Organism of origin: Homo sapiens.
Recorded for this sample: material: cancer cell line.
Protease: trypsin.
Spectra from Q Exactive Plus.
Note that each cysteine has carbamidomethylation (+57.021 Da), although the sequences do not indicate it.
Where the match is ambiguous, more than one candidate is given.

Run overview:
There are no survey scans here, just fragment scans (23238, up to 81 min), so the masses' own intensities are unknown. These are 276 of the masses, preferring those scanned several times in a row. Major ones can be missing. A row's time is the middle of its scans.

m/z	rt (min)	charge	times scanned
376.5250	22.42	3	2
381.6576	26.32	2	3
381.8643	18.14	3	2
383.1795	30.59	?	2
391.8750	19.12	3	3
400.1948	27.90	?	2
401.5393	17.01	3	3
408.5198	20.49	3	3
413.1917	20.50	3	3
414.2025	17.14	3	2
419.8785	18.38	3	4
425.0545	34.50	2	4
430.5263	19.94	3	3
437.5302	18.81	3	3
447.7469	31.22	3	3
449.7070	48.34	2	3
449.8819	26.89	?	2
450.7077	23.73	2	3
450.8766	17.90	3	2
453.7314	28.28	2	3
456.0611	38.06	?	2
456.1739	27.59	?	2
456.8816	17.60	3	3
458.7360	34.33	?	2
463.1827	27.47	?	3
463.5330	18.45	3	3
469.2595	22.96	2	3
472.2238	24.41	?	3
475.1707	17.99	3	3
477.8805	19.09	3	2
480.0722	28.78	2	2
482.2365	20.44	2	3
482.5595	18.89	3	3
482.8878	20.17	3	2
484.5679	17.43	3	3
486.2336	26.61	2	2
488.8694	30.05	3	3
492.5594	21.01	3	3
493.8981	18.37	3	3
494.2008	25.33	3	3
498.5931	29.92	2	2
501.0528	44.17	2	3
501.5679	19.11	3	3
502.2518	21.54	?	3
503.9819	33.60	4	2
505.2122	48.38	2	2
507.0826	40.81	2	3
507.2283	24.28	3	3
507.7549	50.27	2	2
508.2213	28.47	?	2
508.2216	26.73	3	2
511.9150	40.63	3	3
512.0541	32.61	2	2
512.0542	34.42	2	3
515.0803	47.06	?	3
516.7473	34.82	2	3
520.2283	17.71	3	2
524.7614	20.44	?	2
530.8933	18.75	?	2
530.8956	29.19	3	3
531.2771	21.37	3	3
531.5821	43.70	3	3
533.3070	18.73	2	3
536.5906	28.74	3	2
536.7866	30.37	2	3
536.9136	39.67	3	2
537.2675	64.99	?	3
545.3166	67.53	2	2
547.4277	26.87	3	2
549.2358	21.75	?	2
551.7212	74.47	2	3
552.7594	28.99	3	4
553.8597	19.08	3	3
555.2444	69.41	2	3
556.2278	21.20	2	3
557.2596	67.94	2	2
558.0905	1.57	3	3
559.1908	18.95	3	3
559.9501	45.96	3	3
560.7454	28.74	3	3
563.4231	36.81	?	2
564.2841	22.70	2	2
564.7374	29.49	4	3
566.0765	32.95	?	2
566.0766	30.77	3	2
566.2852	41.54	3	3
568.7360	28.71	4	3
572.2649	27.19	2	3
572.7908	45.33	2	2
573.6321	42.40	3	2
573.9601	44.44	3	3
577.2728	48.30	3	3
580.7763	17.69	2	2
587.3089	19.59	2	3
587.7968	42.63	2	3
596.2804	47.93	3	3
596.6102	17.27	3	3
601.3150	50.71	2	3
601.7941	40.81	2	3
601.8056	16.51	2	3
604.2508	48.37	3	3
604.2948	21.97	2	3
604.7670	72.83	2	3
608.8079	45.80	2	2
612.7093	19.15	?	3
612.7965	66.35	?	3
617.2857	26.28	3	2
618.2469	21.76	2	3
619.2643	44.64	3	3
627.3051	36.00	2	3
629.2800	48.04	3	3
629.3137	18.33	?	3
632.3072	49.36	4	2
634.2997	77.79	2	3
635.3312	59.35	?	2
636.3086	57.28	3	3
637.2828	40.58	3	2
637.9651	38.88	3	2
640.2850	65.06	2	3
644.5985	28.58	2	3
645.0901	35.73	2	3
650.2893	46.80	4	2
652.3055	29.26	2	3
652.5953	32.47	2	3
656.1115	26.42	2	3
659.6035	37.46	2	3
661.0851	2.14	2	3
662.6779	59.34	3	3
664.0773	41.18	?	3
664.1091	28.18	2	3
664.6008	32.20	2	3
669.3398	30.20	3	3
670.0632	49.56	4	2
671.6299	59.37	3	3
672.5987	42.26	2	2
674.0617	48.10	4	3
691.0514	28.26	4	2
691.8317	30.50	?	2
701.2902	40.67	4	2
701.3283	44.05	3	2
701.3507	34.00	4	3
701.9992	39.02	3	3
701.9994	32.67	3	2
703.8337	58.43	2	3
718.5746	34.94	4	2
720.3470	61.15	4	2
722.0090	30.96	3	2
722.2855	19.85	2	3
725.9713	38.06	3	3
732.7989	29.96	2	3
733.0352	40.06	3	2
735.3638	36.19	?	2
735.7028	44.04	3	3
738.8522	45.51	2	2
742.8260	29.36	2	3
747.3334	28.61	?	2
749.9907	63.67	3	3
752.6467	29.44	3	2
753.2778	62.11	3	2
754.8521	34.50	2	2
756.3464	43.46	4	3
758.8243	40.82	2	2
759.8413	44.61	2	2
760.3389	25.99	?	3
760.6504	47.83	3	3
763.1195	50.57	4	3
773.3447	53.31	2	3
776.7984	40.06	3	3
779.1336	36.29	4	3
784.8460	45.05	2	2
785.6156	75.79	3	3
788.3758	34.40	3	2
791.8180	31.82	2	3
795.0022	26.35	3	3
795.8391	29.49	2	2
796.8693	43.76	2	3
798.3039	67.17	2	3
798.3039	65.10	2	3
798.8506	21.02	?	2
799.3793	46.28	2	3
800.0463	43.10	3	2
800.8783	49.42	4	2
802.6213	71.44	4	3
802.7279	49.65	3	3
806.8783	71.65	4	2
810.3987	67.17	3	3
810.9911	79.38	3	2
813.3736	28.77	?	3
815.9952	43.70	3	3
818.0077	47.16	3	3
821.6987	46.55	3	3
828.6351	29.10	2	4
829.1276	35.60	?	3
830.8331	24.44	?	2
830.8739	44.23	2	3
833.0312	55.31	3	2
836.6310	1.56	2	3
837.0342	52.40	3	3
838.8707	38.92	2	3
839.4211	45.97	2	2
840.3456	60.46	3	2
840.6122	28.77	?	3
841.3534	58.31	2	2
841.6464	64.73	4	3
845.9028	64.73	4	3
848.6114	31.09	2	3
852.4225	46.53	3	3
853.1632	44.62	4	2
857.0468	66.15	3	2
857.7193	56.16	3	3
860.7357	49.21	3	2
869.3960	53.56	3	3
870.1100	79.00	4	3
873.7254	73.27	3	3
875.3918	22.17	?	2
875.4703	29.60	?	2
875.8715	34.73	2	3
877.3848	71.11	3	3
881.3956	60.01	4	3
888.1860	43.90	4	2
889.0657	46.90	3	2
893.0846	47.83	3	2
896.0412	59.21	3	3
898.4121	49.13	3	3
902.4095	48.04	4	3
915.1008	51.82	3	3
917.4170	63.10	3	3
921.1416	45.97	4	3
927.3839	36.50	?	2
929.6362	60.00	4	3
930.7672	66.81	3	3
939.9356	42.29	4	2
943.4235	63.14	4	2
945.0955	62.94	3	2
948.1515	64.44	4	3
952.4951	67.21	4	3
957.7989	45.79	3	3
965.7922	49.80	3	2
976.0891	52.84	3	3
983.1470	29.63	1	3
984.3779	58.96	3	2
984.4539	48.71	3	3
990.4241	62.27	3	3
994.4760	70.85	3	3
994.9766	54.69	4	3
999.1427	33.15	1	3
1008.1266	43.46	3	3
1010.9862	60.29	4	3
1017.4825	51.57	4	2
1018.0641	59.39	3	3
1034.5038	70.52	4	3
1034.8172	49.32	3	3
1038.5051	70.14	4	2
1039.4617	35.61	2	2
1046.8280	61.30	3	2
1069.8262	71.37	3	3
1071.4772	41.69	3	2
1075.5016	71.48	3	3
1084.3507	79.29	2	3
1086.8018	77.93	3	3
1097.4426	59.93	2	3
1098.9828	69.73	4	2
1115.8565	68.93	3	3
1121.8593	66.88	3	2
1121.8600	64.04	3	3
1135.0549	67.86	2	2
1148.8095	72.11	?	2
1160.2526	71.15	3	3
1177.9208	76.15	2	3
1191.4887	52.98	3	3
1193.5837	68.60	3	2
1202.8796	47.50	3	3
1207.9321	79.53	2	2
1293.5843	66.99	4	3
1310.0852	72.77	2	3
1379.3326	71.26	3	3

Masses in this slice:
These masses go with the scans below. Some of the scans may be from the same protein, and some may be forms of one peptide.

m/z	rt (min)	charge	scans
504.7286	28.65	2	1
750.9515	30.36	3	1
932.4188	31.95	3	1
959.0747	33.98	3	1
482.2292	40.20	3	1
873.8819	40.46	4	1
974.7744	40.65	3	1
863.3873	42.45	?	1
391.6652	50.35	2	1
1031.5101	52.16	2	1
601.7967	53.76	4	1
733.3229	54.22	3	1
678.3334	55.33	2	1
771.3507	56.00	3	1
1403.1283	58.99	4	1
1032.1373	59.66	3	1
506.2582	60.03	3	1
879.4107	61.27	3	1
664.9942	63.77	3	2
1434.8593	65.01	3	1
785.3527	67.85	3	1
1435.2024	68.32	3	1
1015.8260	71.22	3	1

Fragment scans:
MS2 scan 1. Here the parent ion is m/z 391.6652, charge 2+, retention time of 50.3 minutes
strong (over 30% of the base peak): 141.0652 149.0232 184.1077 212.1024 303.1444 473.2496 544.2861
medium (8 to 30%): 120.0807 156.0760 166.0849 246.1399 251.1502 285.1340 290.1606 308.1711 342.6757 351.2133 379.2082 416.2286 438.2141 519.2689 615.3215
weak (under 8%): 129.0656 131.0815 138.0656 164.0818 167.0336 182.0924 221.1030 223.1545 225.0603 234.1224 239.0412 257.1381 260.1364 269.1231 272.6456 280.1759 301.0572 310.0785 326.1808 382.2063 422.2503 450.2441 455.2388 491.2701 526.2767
Peaks accounted for:
120.0807  imm F
129.0656  internal AG
141.0652  b2-H3PO4
166.0849  y1
212.1024  b3-H3PO4
223.1545  internal LH-CO
239.0412  b2
251.1502  internal LH
260.1364  b6-H3PO4++
269.1231  b4-H3PO4
272.6456  y5++
285.1340  y2-H2O
303.1444  y2
308.1711  internal GLH
310.0785  b3
342.6757  p-H3PO4++
379.2082  internal AGLH
382.2063  b5-H3PO4
416.2286  y3
455.2388  y4-H2O
473.2496  y4
519.2689  b6-H3PO4
544.2861  y5
615.3215  y6
Candidates, best first: {"S[Phospho]AAGLHF": "99%"}

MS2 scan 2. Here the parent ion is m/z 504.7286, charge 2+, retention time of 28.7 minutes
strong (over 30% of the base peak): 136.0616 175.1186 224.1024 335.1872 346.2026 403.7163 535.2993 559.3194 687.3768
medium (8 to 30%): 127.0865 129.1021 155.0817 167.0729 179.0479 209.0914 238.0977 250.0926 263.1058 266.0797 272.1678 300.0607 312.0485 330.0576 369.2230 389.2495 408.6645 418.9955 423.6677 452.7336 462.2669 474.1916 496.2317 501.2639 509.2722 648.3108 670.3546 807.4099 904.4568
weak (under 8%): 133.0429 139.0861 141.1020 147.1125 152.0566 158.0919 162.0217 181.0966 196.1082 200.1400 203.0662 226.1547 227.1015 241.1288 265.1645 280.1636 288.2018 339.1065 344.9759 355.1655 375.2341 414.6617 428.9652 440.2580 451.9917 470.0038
Peaks accounted for:
158.0919  y1-NH3
175.1186  y1
224.1024  b3-H3PO4
280.1636  y5++
288.2018  y2
335.1872  y6-H2O++
375.2341  y3
462.2669  y4
559.3194  y5
670.3546  y6-NH3
687.3768  y6
Candidates, best first: {"S[Phospho]PGQPSSLR": "99%"}

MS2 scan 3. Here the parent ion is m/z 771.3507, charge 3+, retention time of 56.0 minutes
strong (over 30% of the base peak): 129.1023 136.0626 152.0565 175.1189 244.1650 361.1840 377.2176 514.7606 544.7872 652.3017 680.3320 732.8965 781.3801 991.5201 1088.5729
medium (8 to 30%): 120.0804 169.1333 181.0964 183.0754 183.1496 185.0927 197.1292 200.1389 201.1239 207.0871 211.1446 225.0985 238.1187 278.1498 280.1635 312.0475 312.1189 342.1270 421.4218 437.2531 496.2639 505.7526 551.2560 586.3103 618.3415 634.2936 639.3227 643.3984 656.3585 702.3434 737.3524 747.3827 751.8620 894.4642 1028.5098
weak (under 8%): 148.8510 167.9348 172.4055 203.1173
Peaks accounted for:
120.0804  imm F
169.1333  internal PV-CO
175.1189  y1
183.1496  internal PI-CO
185.0927  internal PS
197.1292  internal PV
201.1239  internal SL
207.0871  b2-H2O
211.1446  internal PI
225.0985  b2
496.2639  y9++
544.7872  y10++
551.2560  b6-H2O
586.3103  y11-H3PO4++
652.3017  b7-H3PO4
680.3320  y6
732.8965  y14-H3PO4++
781.3801  y7
894.4642  y8
991.5201  y9
1088.5729  y10
Candidates, best first: {"HSSGSLT[Phospho]PPVT[Phospho]PPITPSSSFR": "60%", "HSSGS[Phospho]LTPPVT[Phospho]PPITPSSSFR": "15%", "HSS[Phospho]GSLTPPVT[Phospho]PPITPSSSFR": "10%"}
The site of the modification is ambiguous.

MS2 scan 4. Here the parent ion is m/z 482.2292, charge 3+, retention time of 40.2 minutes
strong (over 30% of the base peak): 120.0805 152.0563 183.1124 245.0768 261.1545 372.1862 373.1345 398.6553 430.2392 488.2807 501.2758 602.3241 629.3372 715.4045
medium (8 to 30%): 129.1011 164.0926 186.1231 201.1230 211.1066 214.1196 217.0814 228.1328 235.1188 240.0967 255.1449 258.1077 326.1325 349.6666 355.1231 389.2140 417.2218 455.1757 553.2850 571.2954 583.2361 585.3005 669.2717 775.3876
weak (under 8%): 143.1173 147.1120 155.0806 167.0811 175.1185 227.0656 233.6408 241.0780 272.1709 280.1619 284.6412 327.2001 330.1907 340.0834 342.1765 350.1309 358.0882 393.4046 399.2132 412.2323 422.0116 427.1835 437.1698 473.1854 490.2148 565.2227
Peaks accounted for:
120.0805  imm F
175.1185  y1
235.1188  b2
255.1449  y2-NH3
258.1077  b4++
272.1709  y2
326.1325  b6-H2O++
330.1907  b3-H2O
412.2323  y4-H2O
417.2218  y9++
430.2392  y4
501.2758  y5
571.2954  b6-H3PO4
629.3372  y7
669.2717  b6
775.3876  b8-H3PO4
Candidates, best first: {"HPLS[Phospho]PGFGAAGTPR": "99%"}

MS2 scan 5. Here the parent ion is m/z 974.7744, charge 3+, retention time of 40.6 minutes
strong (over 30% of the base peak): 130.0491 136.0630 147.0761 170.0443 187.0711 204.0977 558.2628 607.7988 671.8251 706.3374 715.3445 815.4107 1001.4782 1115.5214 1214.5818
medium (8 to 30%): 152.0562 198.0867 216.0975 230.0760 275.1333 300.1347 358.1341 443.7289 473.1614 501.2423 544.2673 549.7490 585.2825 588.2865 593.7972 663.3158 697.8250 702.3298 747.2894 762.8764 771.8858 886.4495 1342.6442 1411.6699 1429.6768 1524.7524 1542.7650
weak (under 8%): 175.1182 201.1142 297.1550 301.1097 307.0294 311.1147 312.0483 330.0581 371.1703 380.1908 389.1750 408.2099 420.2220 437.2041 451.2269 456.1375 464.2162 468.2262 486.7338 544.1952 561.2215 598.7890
Peaks accounted for:
130.0491  y1-NH3
147.0761  y1
187.0711  y2-NH3
198.0867  internal QS-H2O
204.0977  y2
216.0975  internal QS
230.0760  internal DN
275.1333  y3
358.1341  internal GDNA
380.1908  b3
389.1750  y4
408.2099  b7++
443.7289  b8++
451.2269  b4
501.2423  b9++
544.1952  y6-NH3
549.7490  b10-NH3++
558.2628  b10++
561.2215  y6
588.2865  b5
598.7890  b11-H2O++
607.7988  b11++
663.3158  b12-NH3++
671.8251  b12++
702.3298  b6
706.3374  b13-H2O++
715.3445  b13++
747.2894  y8
762.8764  b14-H2O++
771.8858  b14++
815.4107  b7
886.4495  b8
1001.4782  b9
1115.5214  b10
1214.5818  b11
1342.6442  b12
1411.6699  b13-H2O
1429.6768  b13
1524.7524  b14-H2O
1542.7650  b14
Candidates, best first: {"LEHAHNLADNVQSISTENTTADGDNAGQ": "99%"}

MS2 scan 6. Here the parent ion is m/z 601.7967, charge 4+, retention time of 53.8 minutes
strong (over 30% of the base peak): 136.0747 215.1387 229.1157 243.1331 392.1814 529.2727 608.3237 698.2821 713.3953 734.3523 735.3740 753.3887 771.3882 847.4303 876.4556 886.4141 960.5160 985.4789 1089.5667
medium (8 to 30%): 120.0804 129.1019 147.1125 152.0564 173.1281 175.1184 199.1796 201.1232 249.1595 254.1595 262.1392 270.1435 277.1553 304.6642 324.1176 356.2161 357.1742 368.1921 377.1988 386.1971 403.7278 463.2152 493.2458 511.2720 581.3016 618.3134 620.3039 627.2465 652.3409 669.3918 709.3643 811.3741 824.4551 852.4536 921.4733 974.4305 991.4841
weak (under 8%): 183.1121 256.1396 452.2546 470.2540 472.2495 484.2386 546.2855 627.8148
Peaks accounted for:
136.0747  imm Y
175.1184  y1
254.1595  b2
256.1396  y4++
304.6642  y5++
368.1921  b7-H2O++
377.1988  b7++
386.1971  y6++
452.2546  b4
484.2386  y8-H2O++
493.2458  y8++
511.2720  y4
581.3016  b5
608.3237  y5
627.8148  y11-H3PO4++
652.3409  b6
735.3740  b7-H2O
753.3887  b7
771.3882  y6
824.4551  a8
852.4536  b8
886.4141  y7
921.4733  b9-H2O
985.4789  y8
Candidates, best first: {"PRPTEATVSLS[Phospho]SLVDYPHQAR": "60%", "PRPTEATVSLSS[Phospho]LVDYPHQAR": "25%", "PRPTEATVS[Phospho]LSSLVDYPHQAR": "10%"}
The site of the modification is ambiguous.

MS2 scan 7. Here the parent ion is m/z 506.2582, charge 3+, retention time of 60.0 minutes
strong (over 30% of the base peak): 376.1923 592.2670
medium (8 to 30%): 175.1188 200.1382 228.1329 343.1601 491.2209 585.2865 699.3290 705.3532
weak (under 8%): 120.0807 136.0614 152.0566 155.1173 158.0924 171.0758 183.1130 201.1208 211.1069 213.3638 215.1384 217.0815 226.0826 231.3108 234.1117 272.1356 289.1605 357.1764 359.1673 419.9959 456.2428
Peaks accounted for:
158.0924  y1-NH3
175.1188  y1
200.1382  a2
211.1069  b2-NH3
215.1384  internal IT
217.0815  internal TD
228.1329  b2
272.1356  y2-NH3
289.1605  y2
343.1601  b3
357.1764  internal LEN
359.1673  y3-NH3
376.1923  y3
456.2428  b4
491.2209  y4
585.2865  b5
592.2670  y5
699.3290  b6
705.3532  y6
Candidates, best first: {"NLDLENLITDSNR": "99%"}

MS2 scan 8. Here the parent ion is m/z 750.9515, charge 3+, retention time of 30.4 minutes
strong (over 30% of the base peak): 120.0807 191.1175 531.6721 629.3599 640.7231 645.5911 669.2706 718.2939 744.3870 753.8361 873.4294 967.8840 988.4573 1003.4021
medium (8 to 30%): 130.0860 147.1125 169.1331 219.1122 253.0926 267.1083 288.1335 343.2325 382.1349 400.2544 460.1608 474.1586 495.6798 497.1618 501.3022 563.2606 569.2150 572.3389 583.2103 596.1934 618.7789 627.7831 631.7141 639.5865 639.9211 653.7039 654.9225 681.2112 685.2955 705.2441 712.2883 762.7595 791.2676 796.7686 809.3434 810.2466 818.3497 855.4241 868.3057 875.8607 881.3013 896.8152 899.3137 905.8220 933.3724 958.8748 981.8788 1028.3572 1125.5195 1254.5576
Peaks accounted for: nothing assigned
Candidates, best first: unassigned

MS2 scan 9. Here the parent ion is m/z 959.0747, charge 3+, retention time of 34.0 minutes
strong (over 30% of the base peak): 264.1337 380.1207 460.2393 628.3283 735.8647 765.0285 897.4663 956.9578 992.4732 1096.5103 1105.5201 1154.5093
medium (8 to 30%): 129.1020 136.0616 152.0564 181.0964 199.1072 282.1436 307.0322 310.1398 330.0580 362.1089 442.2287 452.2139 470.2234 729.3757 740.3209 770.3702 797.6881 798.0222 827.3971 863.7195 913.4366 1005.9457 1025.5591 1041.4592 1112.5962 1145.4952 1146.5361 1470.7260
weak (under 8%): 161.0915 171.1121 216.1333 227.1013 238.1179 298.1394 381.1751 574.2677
Peaks accounted for:
129.1020  y1-H2O
171.1121  internal PT-CO
181.0964  internal PT-H2O
199.1072  internal PT
216.1333  internal SK
227.1013  internal PE
298.1394  internal PEA
442.2287  y4-H2O
460.2393  y4
470.2234  b5-H3PO4
574.2677  internal PCTSK
628.3283  y6
729.3757  y7
735.8647  y14++
770.3702  y15-H3PO4++
827.3971  y16-H3PO4++
897.4663  y9
913.4366  y18-H3PO4++
956.9578  y19-H3PO4++
992.4732  y20-H3PO4++
1005.9457  y19++
1025.5591  y10
1041.4592  y20++
1105.5201  y22-H3PO4++
1112.5962  y11
1145.4952  y22-H2O++
1154.5093  y22++
1470.7260  y14
Candidates, best first: {"TS[Phospho]PTTPEASATNS[Phospho]PCTSKPATPAPSEK": "65%", "TSPTT[Phospho]PEASATNS[Phospho]PCTSKPATPAPSEK": "20%", "T[Phospho]SPTTPEASATNS[Phospho]PCTSKPATPAPSEK": "5%"}
The site of the modification is ambiguous.

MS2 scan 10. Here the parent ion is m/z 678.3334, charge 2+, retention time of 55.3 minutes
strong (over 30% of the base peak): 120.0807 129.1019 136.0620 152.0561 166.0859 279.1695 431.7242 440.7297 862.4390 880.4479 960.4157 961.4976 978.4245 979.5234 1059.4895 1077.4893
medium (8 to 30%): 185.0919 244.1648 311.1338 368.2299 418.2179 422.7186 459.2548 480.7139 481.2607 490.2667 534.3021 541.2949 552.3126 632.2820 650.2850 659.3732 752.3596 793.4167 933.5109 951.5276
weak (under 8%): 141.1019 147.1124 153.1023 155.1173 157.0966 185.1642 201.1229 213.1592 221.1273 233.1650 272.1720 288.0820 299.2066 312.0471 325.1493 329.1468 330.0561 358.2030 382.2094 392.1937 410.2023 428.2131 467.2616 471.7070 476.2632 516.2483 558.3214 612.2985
Peaks accounted for:
120.0807  imm F
157.0966  internal SP-CO
166.0859  y1
185.0919  internal SP
185.1642  internal VL-CO
213.1592  internal VL
279.1695  y2
299.2066  b3
329.1468  internal PSGS
368.2299  b4-H2O
428.2131  internal PSGSV
440.7297  b10-H3PO4++
480.7139  b10-H2O++
490.2667  b11-H3PO4++
541.2949  internal PSGSVL
552.3126  b6-H3PO4
632.2820  b6-H2O
650.2850  b6
793.4167  b9-H3PO4
880.4479  b10-H3PO4
960.4157  b10-H2O
978.4245  b10
979.5234  b11-H3PO4
1059.4895  b11-H2O
1077.4893  b11
Candidates, best first: {"KVASPS[Phospho]PSGSVLF": "70%", "KVAS[Phospho]PSPSGSVLF": "30%"}
The site of the modification is ambiguous.

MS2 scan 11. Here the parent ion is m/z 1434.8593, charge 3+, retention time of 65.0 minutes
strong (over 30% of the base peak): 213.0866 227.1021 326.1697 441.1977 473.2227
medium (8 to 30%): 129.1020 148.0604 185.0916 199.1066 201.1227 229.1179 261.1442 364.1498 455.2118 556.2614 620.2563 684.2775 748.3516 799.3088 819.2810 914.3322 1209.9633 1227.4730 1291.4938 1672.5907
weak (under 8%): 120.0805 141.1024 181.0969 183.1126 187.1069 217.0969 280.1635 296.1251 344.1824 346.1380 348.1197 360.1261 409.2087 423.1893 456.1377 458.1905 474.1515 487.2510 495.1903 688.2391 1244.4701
Peaks accounted for:
120.0805  imm F
148.0604  y1
217.0969  b2-H2O
261.1442  y2
326.1697  internal DLP
346.1380  b3-H2O
348.1197  internal SEM
364.1498  b3
441.1977  internal PEVD
455.2118  y4-H2O
473.2227  y4
495.1903  b4
556.2614  y5-CH4SO
620.2563  y5
748.3516  y6
1291.4938  y11-H3PO4
1672.5907  b15
Candidates, best first: {"FSEMMNNMGGDEDVDLPEVDGADDDSQDS[Phospho]DDEKM[Oxidation]PDLE": "55%", "none of these": "45%"}

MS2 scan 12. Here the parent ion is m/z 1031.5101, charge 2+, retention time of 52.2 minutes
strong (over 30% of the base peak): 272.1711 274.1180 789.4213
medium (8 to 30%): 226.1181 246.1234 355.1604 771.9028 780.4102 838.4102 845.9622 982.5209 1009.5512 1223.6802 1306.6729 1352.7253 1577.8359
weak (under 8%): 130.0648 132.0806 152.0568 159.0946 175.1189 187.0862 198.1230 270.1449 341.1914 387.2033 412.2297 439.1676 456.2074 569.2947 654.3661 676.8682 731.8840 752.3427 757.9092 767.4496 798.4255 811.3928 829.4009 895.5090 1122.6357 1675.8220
Peaks accounted for:
175.1189  y1
198.1230  internal PQ-CO
226.1181  internal PQ
246.1234  a2
272.1711  y2
274.1180  b2
341.1914  y3-H3PO4
355.1604  internal PQE
387.2033  b3
412.2297  y4-H3PO4
439.1676  y3
456.2074  internal PQET
569.2947  internal PQETL
654.3661  y6-H3PO4
676.8682  y12-H3PO4++
752.3427  y6
767.4496  y7-H3PO4
789.4213  y14-H3PO4++
829.4009  y14-H2O++
838.4102  y14++
845.9622  y15-H3PO4++
895.5090  y8-H3PO4
982.5209  p-H3PO4++
1009.5512  y9-H3PO4
1122.6357  y10-H3PO4
1223.6802  y11-H3PO4
1352.7253  y12-H3PO4
1577.8359  y14-H3PO4
1675.8220  y14
Candidates, best first: {"SWIPQETLNQINKAS[Phospho]PR": "99%"}

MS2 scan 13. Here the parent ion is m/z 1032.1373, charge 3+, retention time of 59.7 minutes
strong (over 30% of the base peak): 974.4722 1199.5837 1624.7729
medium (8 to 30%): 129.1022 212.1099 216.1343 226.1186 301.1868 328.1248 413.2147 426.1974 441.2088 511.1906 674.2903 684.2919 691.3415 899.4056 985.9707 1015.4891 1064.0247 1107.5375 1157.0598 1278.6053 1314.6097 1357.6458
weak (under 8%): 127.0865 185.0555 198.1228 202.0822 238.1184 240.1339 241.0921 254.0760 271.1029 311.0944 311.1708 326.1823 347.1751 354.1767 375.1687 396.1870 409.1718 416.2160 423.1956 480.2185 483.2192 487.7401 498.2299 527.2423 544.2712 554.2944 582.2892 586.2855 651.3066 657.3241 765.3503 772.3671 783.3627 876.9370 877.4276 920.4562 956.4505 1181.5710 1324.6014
Peaks accounted for:
129.1022  y1-H2O
185.0555  b2-NH3
198.1228  internal PQ-CO
202.0822  b2
216.1343  internal SK
226.1186  internal PQ
271.1029  b3-H3PO4
301.1868  y3
311.1708  internal PNV
328.1248  b4-H3PO4
347.1751  internal MSK
375.1687  internal SGVM
416.2160  y4
426.1974  internal PNVD
441.2088  b5-H3PO4
487.7401  y8++
498.2299  b6-H3PO4
527.2423  y5-NH3
544.2712  y5
651.3066  internal PNVDPQ
674.2903  internal PWFQD
684.2919  b8-H3PO4
691.3415  y6
783.3627  b9-H3PO4
876.9370  y15++
877.4276  y7
920.4562  y16++
974.4722  y8
985.9707  y17++
1064.0247  y19++
1107.5375  y20++
1157.0598  y21++
1181.5710  y10-H2O
1199.5837  y10
1278.6053  y24++
1314.6097  y11
1624.7729  y14
Candidates, best first: {"SNS[Phospho]GLGGEVSGVMSKPNVDPQPWFQDGPK": "98%"}

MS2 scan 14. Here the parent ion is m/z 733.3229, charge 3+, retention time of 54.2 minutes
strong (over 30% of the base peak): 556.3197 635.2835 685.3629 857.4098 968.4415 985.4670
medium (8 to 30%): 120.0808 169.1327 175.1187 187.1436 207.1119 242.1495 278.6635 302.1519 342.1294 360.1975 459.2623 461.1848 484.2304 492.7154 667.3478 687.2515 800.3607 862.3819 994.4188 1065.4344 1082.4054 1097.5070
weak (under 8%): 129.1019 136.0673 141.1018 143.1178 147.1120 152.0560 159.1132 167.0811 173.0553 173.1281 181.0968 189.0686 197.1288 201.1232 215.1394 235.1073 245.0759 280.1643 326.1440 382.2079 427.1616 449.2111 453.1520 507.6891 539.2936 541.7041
Peaks accounted for:
120.0808  imm F
169.1327  internal PV-CO
173.0553  internal GD
175.1187  y1
187.1436  internal LT-CO
197.1288  internal PV
207.1119  a2
215.1394  internal LT
235.1073  b2
242.1495  internal IQ
245.0759  internal DE
278.6635  y5++
342.1294  internal DEP
360.1975  y3
382.2079  internal PVGQ
459.2623  y4
484.2304  y9-H2O++
539.2936  y5-NH3
541.7041  b9-H2O++
556.3197  y5
667.3478  y6-H2O
685.3629  y6
687.2515  b6-H3PO4
857.4098  y8
968.4415  y9-NH3
985.4670  y9
1082.4054  b9-H2O
Candidates, best first: {"SFS[Phospho]MHDLTTIQGDEPVGQR": "75%", "S[Phospho]FSMHDLTTIQGDEPVGQR": "15%", "SFSMHDLT[Phospho]TIQGDEPVGQR": "5%"}
The site of the modification is ambiguous.

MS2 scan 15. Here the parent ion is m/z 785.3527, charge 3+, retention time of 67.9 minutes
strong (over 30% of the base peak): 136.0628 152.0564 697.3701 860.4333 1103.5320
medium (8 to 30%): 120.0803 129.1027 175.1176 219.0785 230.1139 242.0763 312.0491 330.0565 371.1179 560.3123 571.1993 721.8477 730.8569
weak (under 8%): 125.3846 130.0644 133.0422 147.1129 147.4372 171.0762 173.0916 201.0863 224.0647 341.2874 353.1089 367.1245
Peaks accounted for:
175.1176  y1
242.0763  b3-H3PO4
371.1179  b4-H3PO4
560.3123  y5
571.1993  b6-H3PO4
697.3701  y6
860.4333  y7
1103.5320  y9
Candidates, best first: {"S[Phospho]DGEAELLQDLGWYHGNLTR": "90%"}

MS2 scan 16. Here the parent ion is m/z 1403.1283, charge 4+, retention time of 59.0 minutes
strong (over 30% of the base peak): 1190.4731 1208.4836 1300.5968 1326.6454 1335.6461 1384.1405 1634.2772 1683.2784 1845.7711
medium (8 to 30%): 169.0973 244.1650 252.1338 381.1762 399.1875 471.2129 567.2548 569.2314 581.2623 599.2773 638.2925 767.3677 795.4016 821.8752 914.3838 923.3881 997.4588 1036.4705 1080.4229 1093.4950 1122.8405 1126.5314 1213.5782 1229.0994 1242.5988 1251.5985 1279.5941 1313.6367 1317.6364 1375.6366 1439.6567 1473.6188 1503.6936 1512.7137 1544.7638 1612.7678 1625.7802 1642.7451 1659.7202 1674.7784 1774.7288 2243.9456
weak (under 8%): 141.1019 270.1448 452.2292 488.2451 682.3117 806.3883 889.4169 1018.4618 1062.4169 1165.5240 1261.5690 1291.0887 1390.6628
Peaks accounted for: nothing assigned
Candidates, best first: unassigned

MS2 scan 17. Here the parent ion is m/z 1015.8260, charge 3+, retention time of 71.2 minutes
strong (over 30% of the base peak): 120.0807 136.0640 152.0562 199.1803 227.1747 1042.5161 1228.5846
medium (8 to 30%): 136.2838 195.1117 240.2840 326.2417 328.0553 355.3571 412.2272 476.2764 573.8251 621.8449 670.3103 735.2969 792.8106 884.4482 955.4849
Peaks accounted for:
199.1803  a2
227.1747  b2
326.2417  b3
412.2272  y4
670.3103  y6
884.4482  y8
955.4849  y9
1042.5161  y10
1228.5846  y12
Candidates, best first: {"LLVPVNDADSADIS[Phospho]TLLDASATLEEGHAK": "35%", "LLVPVNDADS[Phospho]ADISTLLDASATLEEGHAK": "30%", "LLVPVNDADSADIST[Phospho]LLDASATLEEGHAK": "20%"}
The site of the modification is ambiguous.

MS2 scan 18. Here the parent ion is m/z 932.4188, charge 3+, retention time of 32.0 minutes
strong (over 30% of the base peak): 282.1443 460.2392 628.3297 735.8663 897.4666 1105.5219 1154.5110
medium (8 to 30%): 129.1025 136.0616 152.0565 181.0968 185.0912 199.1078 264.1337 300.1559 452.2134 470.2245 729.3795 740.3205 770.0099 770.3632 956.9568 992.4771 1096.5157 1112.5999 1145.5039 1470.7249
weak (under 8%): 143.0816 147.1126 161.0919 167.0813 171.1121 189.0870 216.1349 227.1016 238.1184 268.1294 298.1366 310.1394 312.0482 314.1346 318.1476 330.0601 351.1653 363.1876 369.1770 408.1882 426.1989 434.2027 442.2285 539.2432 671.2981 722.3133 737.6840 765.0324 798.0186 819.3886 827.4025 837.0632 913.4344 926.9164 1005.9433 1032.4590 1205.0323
Peaks accounted for:
129.1025  y1-H2O
147.1126  y1
161.0919  a2
167.0813  internal SP-H2O
171.1121  internal PT-CO
181.0968  internal PT-H2O
185.0912  internal SP
189.0870  b2
199.1078  internal PT
216.1349  internal SK
227.1016  internal PE
268.1294  b3-H2O
282.1443  internal PTT-H2O
300.1559  internal PTT
314.1346  internal PSE
363.1876  y3
369.1770  b4-H2O
442.2285  y4-H2O
460.2392  y4
470.2245  b5-H2O
628.3297  y6
729.3795  y7
735.8663  y14++
827.4025  y16-H3PO4++
897.4666  y9
913.4344  y18-H3PO4++
926.9164  y17++
956.9568  y19-H3PO4++
992.4771  y20-H3PO4++
1005.9433  y19++
1032.4590  y20-H2O++
1105.5219  y22-H3PO4++
1112.5999  y11
1145.5039  y22-H2O++
1154.5110  y22++
1205.0323  y23++
1470.7249  y14
Candidates, best first: {"TSPTTPEASATNS[Phospho]PCTSKPATPAPSEK": "98%"}

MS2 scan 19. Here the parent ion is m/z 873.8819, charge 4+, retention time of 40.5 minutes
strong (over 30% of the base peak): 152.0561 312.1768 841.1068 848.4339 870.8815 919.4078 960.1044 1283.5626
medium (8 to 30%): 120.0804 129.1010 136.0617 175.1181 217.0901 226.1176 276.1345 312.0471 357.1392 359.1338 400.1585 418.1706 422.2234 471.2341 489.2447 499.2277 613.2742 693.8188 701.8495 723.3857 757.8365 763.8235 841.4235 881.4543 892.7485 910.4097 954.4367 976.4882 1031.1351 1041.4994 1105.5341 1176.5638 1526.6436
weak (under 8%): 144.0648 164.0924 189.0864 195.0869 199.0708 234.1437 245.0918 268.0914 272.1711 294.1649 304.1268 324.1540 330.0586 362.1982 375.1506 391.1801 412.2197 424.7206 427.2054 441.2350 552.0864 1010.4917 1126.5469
Peaks accounted for:
120.0804  imm F
175.1181  y1
294.1649  y2-H2O
304.1268  b3-H3PO4
312.1768  y2
324.1540  internal PPE
362.1982  y6++
412.2197  internal PAKD
418.1706  b4-H3PO4
427.2054  y3
441.2350  y8++
613.2742  y17+++
723.3857  y6
757.8365  y14++
870.8815  y16++
881.4543  y8
892.7485  y26+++
910.4097  y17-H2O++
919.4078  y17++
960.1044  y28+++
1010.4917  y9
1031.1351  y30+++
Candidates, best first: {"SS[Phospho]FNVSDVARPEAAGSPPEEGGCTEGTPAKDHR": "40%", "S[Phospho]SFNVSDVARPEAAGSPPEEGGCTEGTPAKDHR": "30%", "SSFNVSDVARPEAAGS[Phospho]PPEEGGCTEGTPAKDHR": "10%", "none of these": "20%"}
The site of the modification is ambiguous.

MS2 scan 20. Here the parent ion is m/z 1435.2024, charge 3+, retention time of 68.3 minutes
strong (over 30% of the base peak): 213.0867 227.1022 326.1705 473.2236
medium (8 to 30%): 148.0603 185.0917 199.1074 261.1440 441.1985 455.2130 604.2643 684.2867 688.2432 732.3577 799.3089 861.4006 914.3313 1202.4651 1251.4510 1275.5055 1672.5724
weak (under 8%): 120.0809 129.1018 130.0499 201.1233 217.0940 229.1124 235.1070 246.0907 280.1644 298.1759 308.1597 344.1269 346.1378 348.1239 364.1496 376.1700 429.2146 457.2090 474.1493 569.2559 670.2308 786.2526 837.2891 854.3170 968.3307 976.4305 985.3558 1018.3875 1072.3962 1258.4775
Peaks accounted for:
120.0809  imm F
130.0499  y1-H2O
148.0603  y1
185.0917  internal PD-CO
199.1074  internal PE-CO
213.0867  internal PD
217.0940  b2-H2O
227.1022  internal PE
235.1070  b2
246.0907  internal MN
261.1440  y2
326.1705  internal DLP
344.1269  internal MPD
346.1378  b3-H2O
348.1239  internal SEM
364.1496  b3
376.1700  y3
441.1985  internal PEVD
455.2130  y4-H2O
457.2090  internal MPDL
473.2236  y4
569.2559  internal PEVDGA
604.2643  y5
732.3577  y6
837.2891  b7-NH3
854.3170  b7
861.4006  y7
976.4305  y8
1202.4651  y22-H3PO4++
1251.4510  y22++
1275.5055  y11-H3PO4
Candidates, best first: {"FSEMMNNM[Oxidation]GGDEDVDLPEVDGADDDSQDS[Phospho]DDEKMPDLE via the M+1 peak": "80%", "FSEMMNNM[Oxidation]GGDEDVDLPEVDGADDDS[Phospho]QDSDDEKMPDLE via the M+1 peak": "10%"}
The site of the modification is ambiguous.

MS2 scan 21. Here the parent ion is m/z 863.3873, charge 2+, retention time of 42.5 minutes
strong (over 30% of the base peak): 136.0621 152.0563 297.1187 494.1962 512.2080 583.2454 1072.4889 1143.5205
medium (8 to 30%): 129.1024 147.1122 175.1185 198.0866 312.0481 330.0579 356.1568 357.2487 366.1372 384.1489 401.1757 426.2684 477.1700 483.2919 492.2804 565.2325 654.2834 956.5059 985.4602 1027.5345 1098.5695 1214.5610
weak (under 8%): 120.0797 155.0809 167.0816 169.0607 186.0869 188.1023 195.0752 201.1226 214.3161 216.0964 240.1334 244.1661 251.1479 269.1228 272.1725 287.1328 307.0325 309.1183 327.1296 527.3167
Peaks accounted for:
129.1024  y1-H2O
147.1122  y1
169.0607  b2
186.0869  internal GQ
188.1023  internal QS-CO
198.0866  internal QS-H2O
201.1226  internal VT
216.0964  internal QS
269.1228  a3
287.1328  internal SQA
297.1187  b3
356.1568  a4
357.2487  y3
366.1372  b4-H2O
384.1489  b4
401.1757  internal GQSQ
426.2684  y4-H3PO4
494.1962  b5-H2O
512.2080  b5
527.3167  y5-H3PO4
565.2325  b6-H2O
583.2454  b6
654.2834  b7
985.4602  y9
1072.4889  y10
1143.5205  y11
1214.5610  y12
Candidates, best first: {"[Gln->pyro-Glu]-QGQSQAASSSSVTS[Phospho]PIK": "95%"}

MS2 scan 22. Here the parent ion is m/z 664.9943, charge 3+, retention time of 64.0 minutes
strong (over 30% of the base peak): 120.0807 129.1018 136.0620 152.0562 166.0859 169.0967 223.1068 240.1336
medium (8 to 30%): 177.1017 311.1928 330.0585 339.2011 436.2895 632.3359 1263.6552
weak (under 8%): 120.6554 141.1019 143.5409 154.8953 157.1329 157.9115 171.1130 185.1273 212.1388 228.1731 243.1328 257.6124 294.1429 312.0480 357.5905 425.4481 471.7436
Peaks accounted for:
120.0807  imm F
166.0859  y1
223.1068  y2
240.1336  internal PAA
294.1429  y3
339.2011  internal PAAV
436.2895  b4
632.3359  y7
1263.6552  b13-H3PO4
Candidates, best first: {"KPPLPSSAS[Phospho]ESSLPAAVAGF": "20%", "KPPLPSSASES[Phospho]SLPAAVAGF": "20%", "KPPLPSSASESS[Phospho]LPAAVAGF": "20%", "KPPLPSS[Phospho]ASESSLPAAVAGF": "15%", "none of these": "25%"}
The site of the modification is ambiguous.

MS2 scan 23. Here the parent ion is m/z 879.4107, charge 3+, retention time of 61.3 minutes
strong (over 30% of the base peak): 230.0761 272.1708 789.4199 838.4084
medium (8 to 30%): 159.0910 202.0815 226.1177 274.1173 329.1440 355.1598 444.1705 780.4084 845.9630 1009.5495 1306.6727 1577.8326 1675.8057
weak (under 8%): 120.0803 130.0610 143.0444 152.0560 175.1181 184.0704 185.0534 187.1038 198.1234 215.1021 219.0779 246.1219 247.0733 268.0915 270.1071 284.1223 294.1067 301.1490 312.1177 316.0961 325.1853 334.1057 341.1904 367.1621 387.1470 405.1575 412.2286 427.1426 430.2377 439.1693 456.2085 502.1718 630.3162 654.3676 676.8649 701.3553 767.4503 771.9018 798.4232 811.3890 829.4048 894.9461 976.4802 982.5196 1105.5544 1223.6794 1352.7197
Against scan 12, the neutral mass is about 574.20 Da heavier. Recurring here: that scan's y1, y2, y3, y14 and y14++.
Peaks accounted for:
159.0910  imm W
175.1181  y1
198.1234  internal PQ-CO
202.0815  a2
215.1021  internal DV
219.0779  internal MS
226.1177  internal PQ
230.0761  b2
246.1219  internal SW-CO
247.0733  internal DM
272.1708  y2
274.1173  internal SW
301.1490  a3
312.1177  b3-NH3
316.0961  internal DMS-H2O
329.1440  b3
334.1057  internal DMS
341.1904  y3-H3PO4
355.1598  internal PQE
387.1470  internal MSW-H2O
405.1575  internal MSW
412.2286  y4-H3PO4
427.1426  b4-NH3
439.1693  y3
444.1705  b4
456.2085  internal PQET
654.3676  y6-H3PO4
676.8649  y12-H3PO4++
767.4503  y7-H3PO4
789.4199  y14-H3PO4++
829.4048  y14-H2O++
838.4084  y14++
845.9630  y15-H3PO4++
894.9461  y15++
982.5196  y17-H3PO4++
1009.5495  y9-H3PO4
1105.5544  y19-H3PO4++
1223.6794  y11-H3PO4
1352.7197  y12-H3PO4
1577.8326  y14-H3PO4
1675.8057  y14
Candidates, best first: {"NDVDMSWIPQETLNQINKAS[Phospho]PR": "99%"}

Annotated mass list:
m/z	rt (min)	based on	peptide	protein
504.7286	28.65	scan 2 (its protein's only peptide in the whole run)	S[Phospho]PGQPSSLR	SZT2 (rests on one peptide)
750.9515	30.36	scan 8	not assigned	-
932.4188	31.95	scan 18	TSPTTPEASATNS[Phospho]PCTSKPATPAPSEK	CHD3
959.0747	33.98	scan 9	TS[Phospho]PTTPEASATNS[Phospho]PCTSKPATPAPSEK (site uncertain)	CHD3
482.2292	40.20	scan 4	HPLS[Phospho]PGFGAAGTPR	PRAM1
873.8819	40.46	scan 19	SS[Phospho]FNVSDVARPEAAGSPPEEGGCTEGTPAKDHR (site uncertain)	ARHGAP45
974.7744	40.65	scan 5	LEHAHNLADNVQSISTENTTADGDNAGQ	CEBPG
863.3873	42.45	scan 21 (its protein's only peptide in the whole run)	[Gln->pyro-Glu]-QGQSQAASSSSVTS[Phospho]PIK	CCNT2 (rests on one peptide)
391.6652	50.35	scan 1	S[Phospho]AAGLHF	PRAM1
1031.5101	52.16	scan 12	SWIPQETLNQINKAS[Phospho]PR	SSR1
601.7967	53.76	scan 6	PRPTEATVSLS[Phospho]SLVDYPHQAR (site uncertain)	ARHGAP45
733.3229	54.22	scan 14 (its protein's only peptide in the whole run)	SFS[Phospho]MHDLTTIQGDEPVGQR (site uncertain)	REEP3 (rests on one peptide)
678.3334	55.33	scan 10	KVASPS[Phospho]PSGSVLF (site uncertain)	NDUFV3
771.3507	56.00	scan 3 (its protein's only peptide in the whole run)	HSSGSLT[Phospho]PPVT[Phospho]PPITPSSSFR (site uncertain)	JAZF1 (rests on one peptide)
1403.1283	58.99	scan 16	not assigned	-
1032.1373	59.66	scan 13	SNS[Phospho]GLGGEVSGVMSKPNVDPQPWFQDGPK	LIMD1
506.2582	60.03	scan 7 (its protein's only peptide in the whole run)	NLDLENLITDSNR	COPG2 (rests on one peptide)
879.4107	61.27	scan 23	NDVDMSWIPQETLNQINKAS[Phospho]PR	SSR1
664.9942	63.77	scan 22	KPPLPSSAS[Phospho]ESSLPAAVAGF (only a guess)	PRAM1, if the peptide is right
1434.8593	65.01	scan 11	FSEMMNNMGGDEDVDLPEVDGADDDSQDS[Phospho]DDEKM[Oxidation]PDLE (uncertain)	PTGES3, if the peptide is right
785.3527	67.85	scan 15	S[Phospho]DGEAELLQDLGWYHGNLTR	DAPP1
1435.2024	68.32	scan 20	FSEMMNNM[Oxidation]GGDEDVDLPEVDGADDDSQDS[Phospho]DDEKMPDLE via the M+1 peak (site uncertain)	PTGES3
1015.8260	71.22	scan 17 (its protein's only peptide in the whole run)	LLVPVNDADSADIS[Phospho]TLLDASATLEEGHAK (site uncertain)	TNFRSF10D (rests on one peptide)

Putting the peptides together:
- Scans 1 and 4: 2 peptides of PML-RARA-regulated adapter molecule 1 (PRAM1, Q96QH2). These scans cover residues 404-417 and 484-490 of its 670 residues. Scan 22 may belong here too.
- Scans 6 and 19: 2 peptides of Rho GTPase-activating protein 45 (ARHGAP45, Q92619). These scans cover residues 577-609 and 941-961 of its 1136 residues.
- Scans 12 and 23: 2 peptides of Translocon-associated protein subunit alpha (SSR1, P43307). These scans cover residues 249-270 of its 286 residues.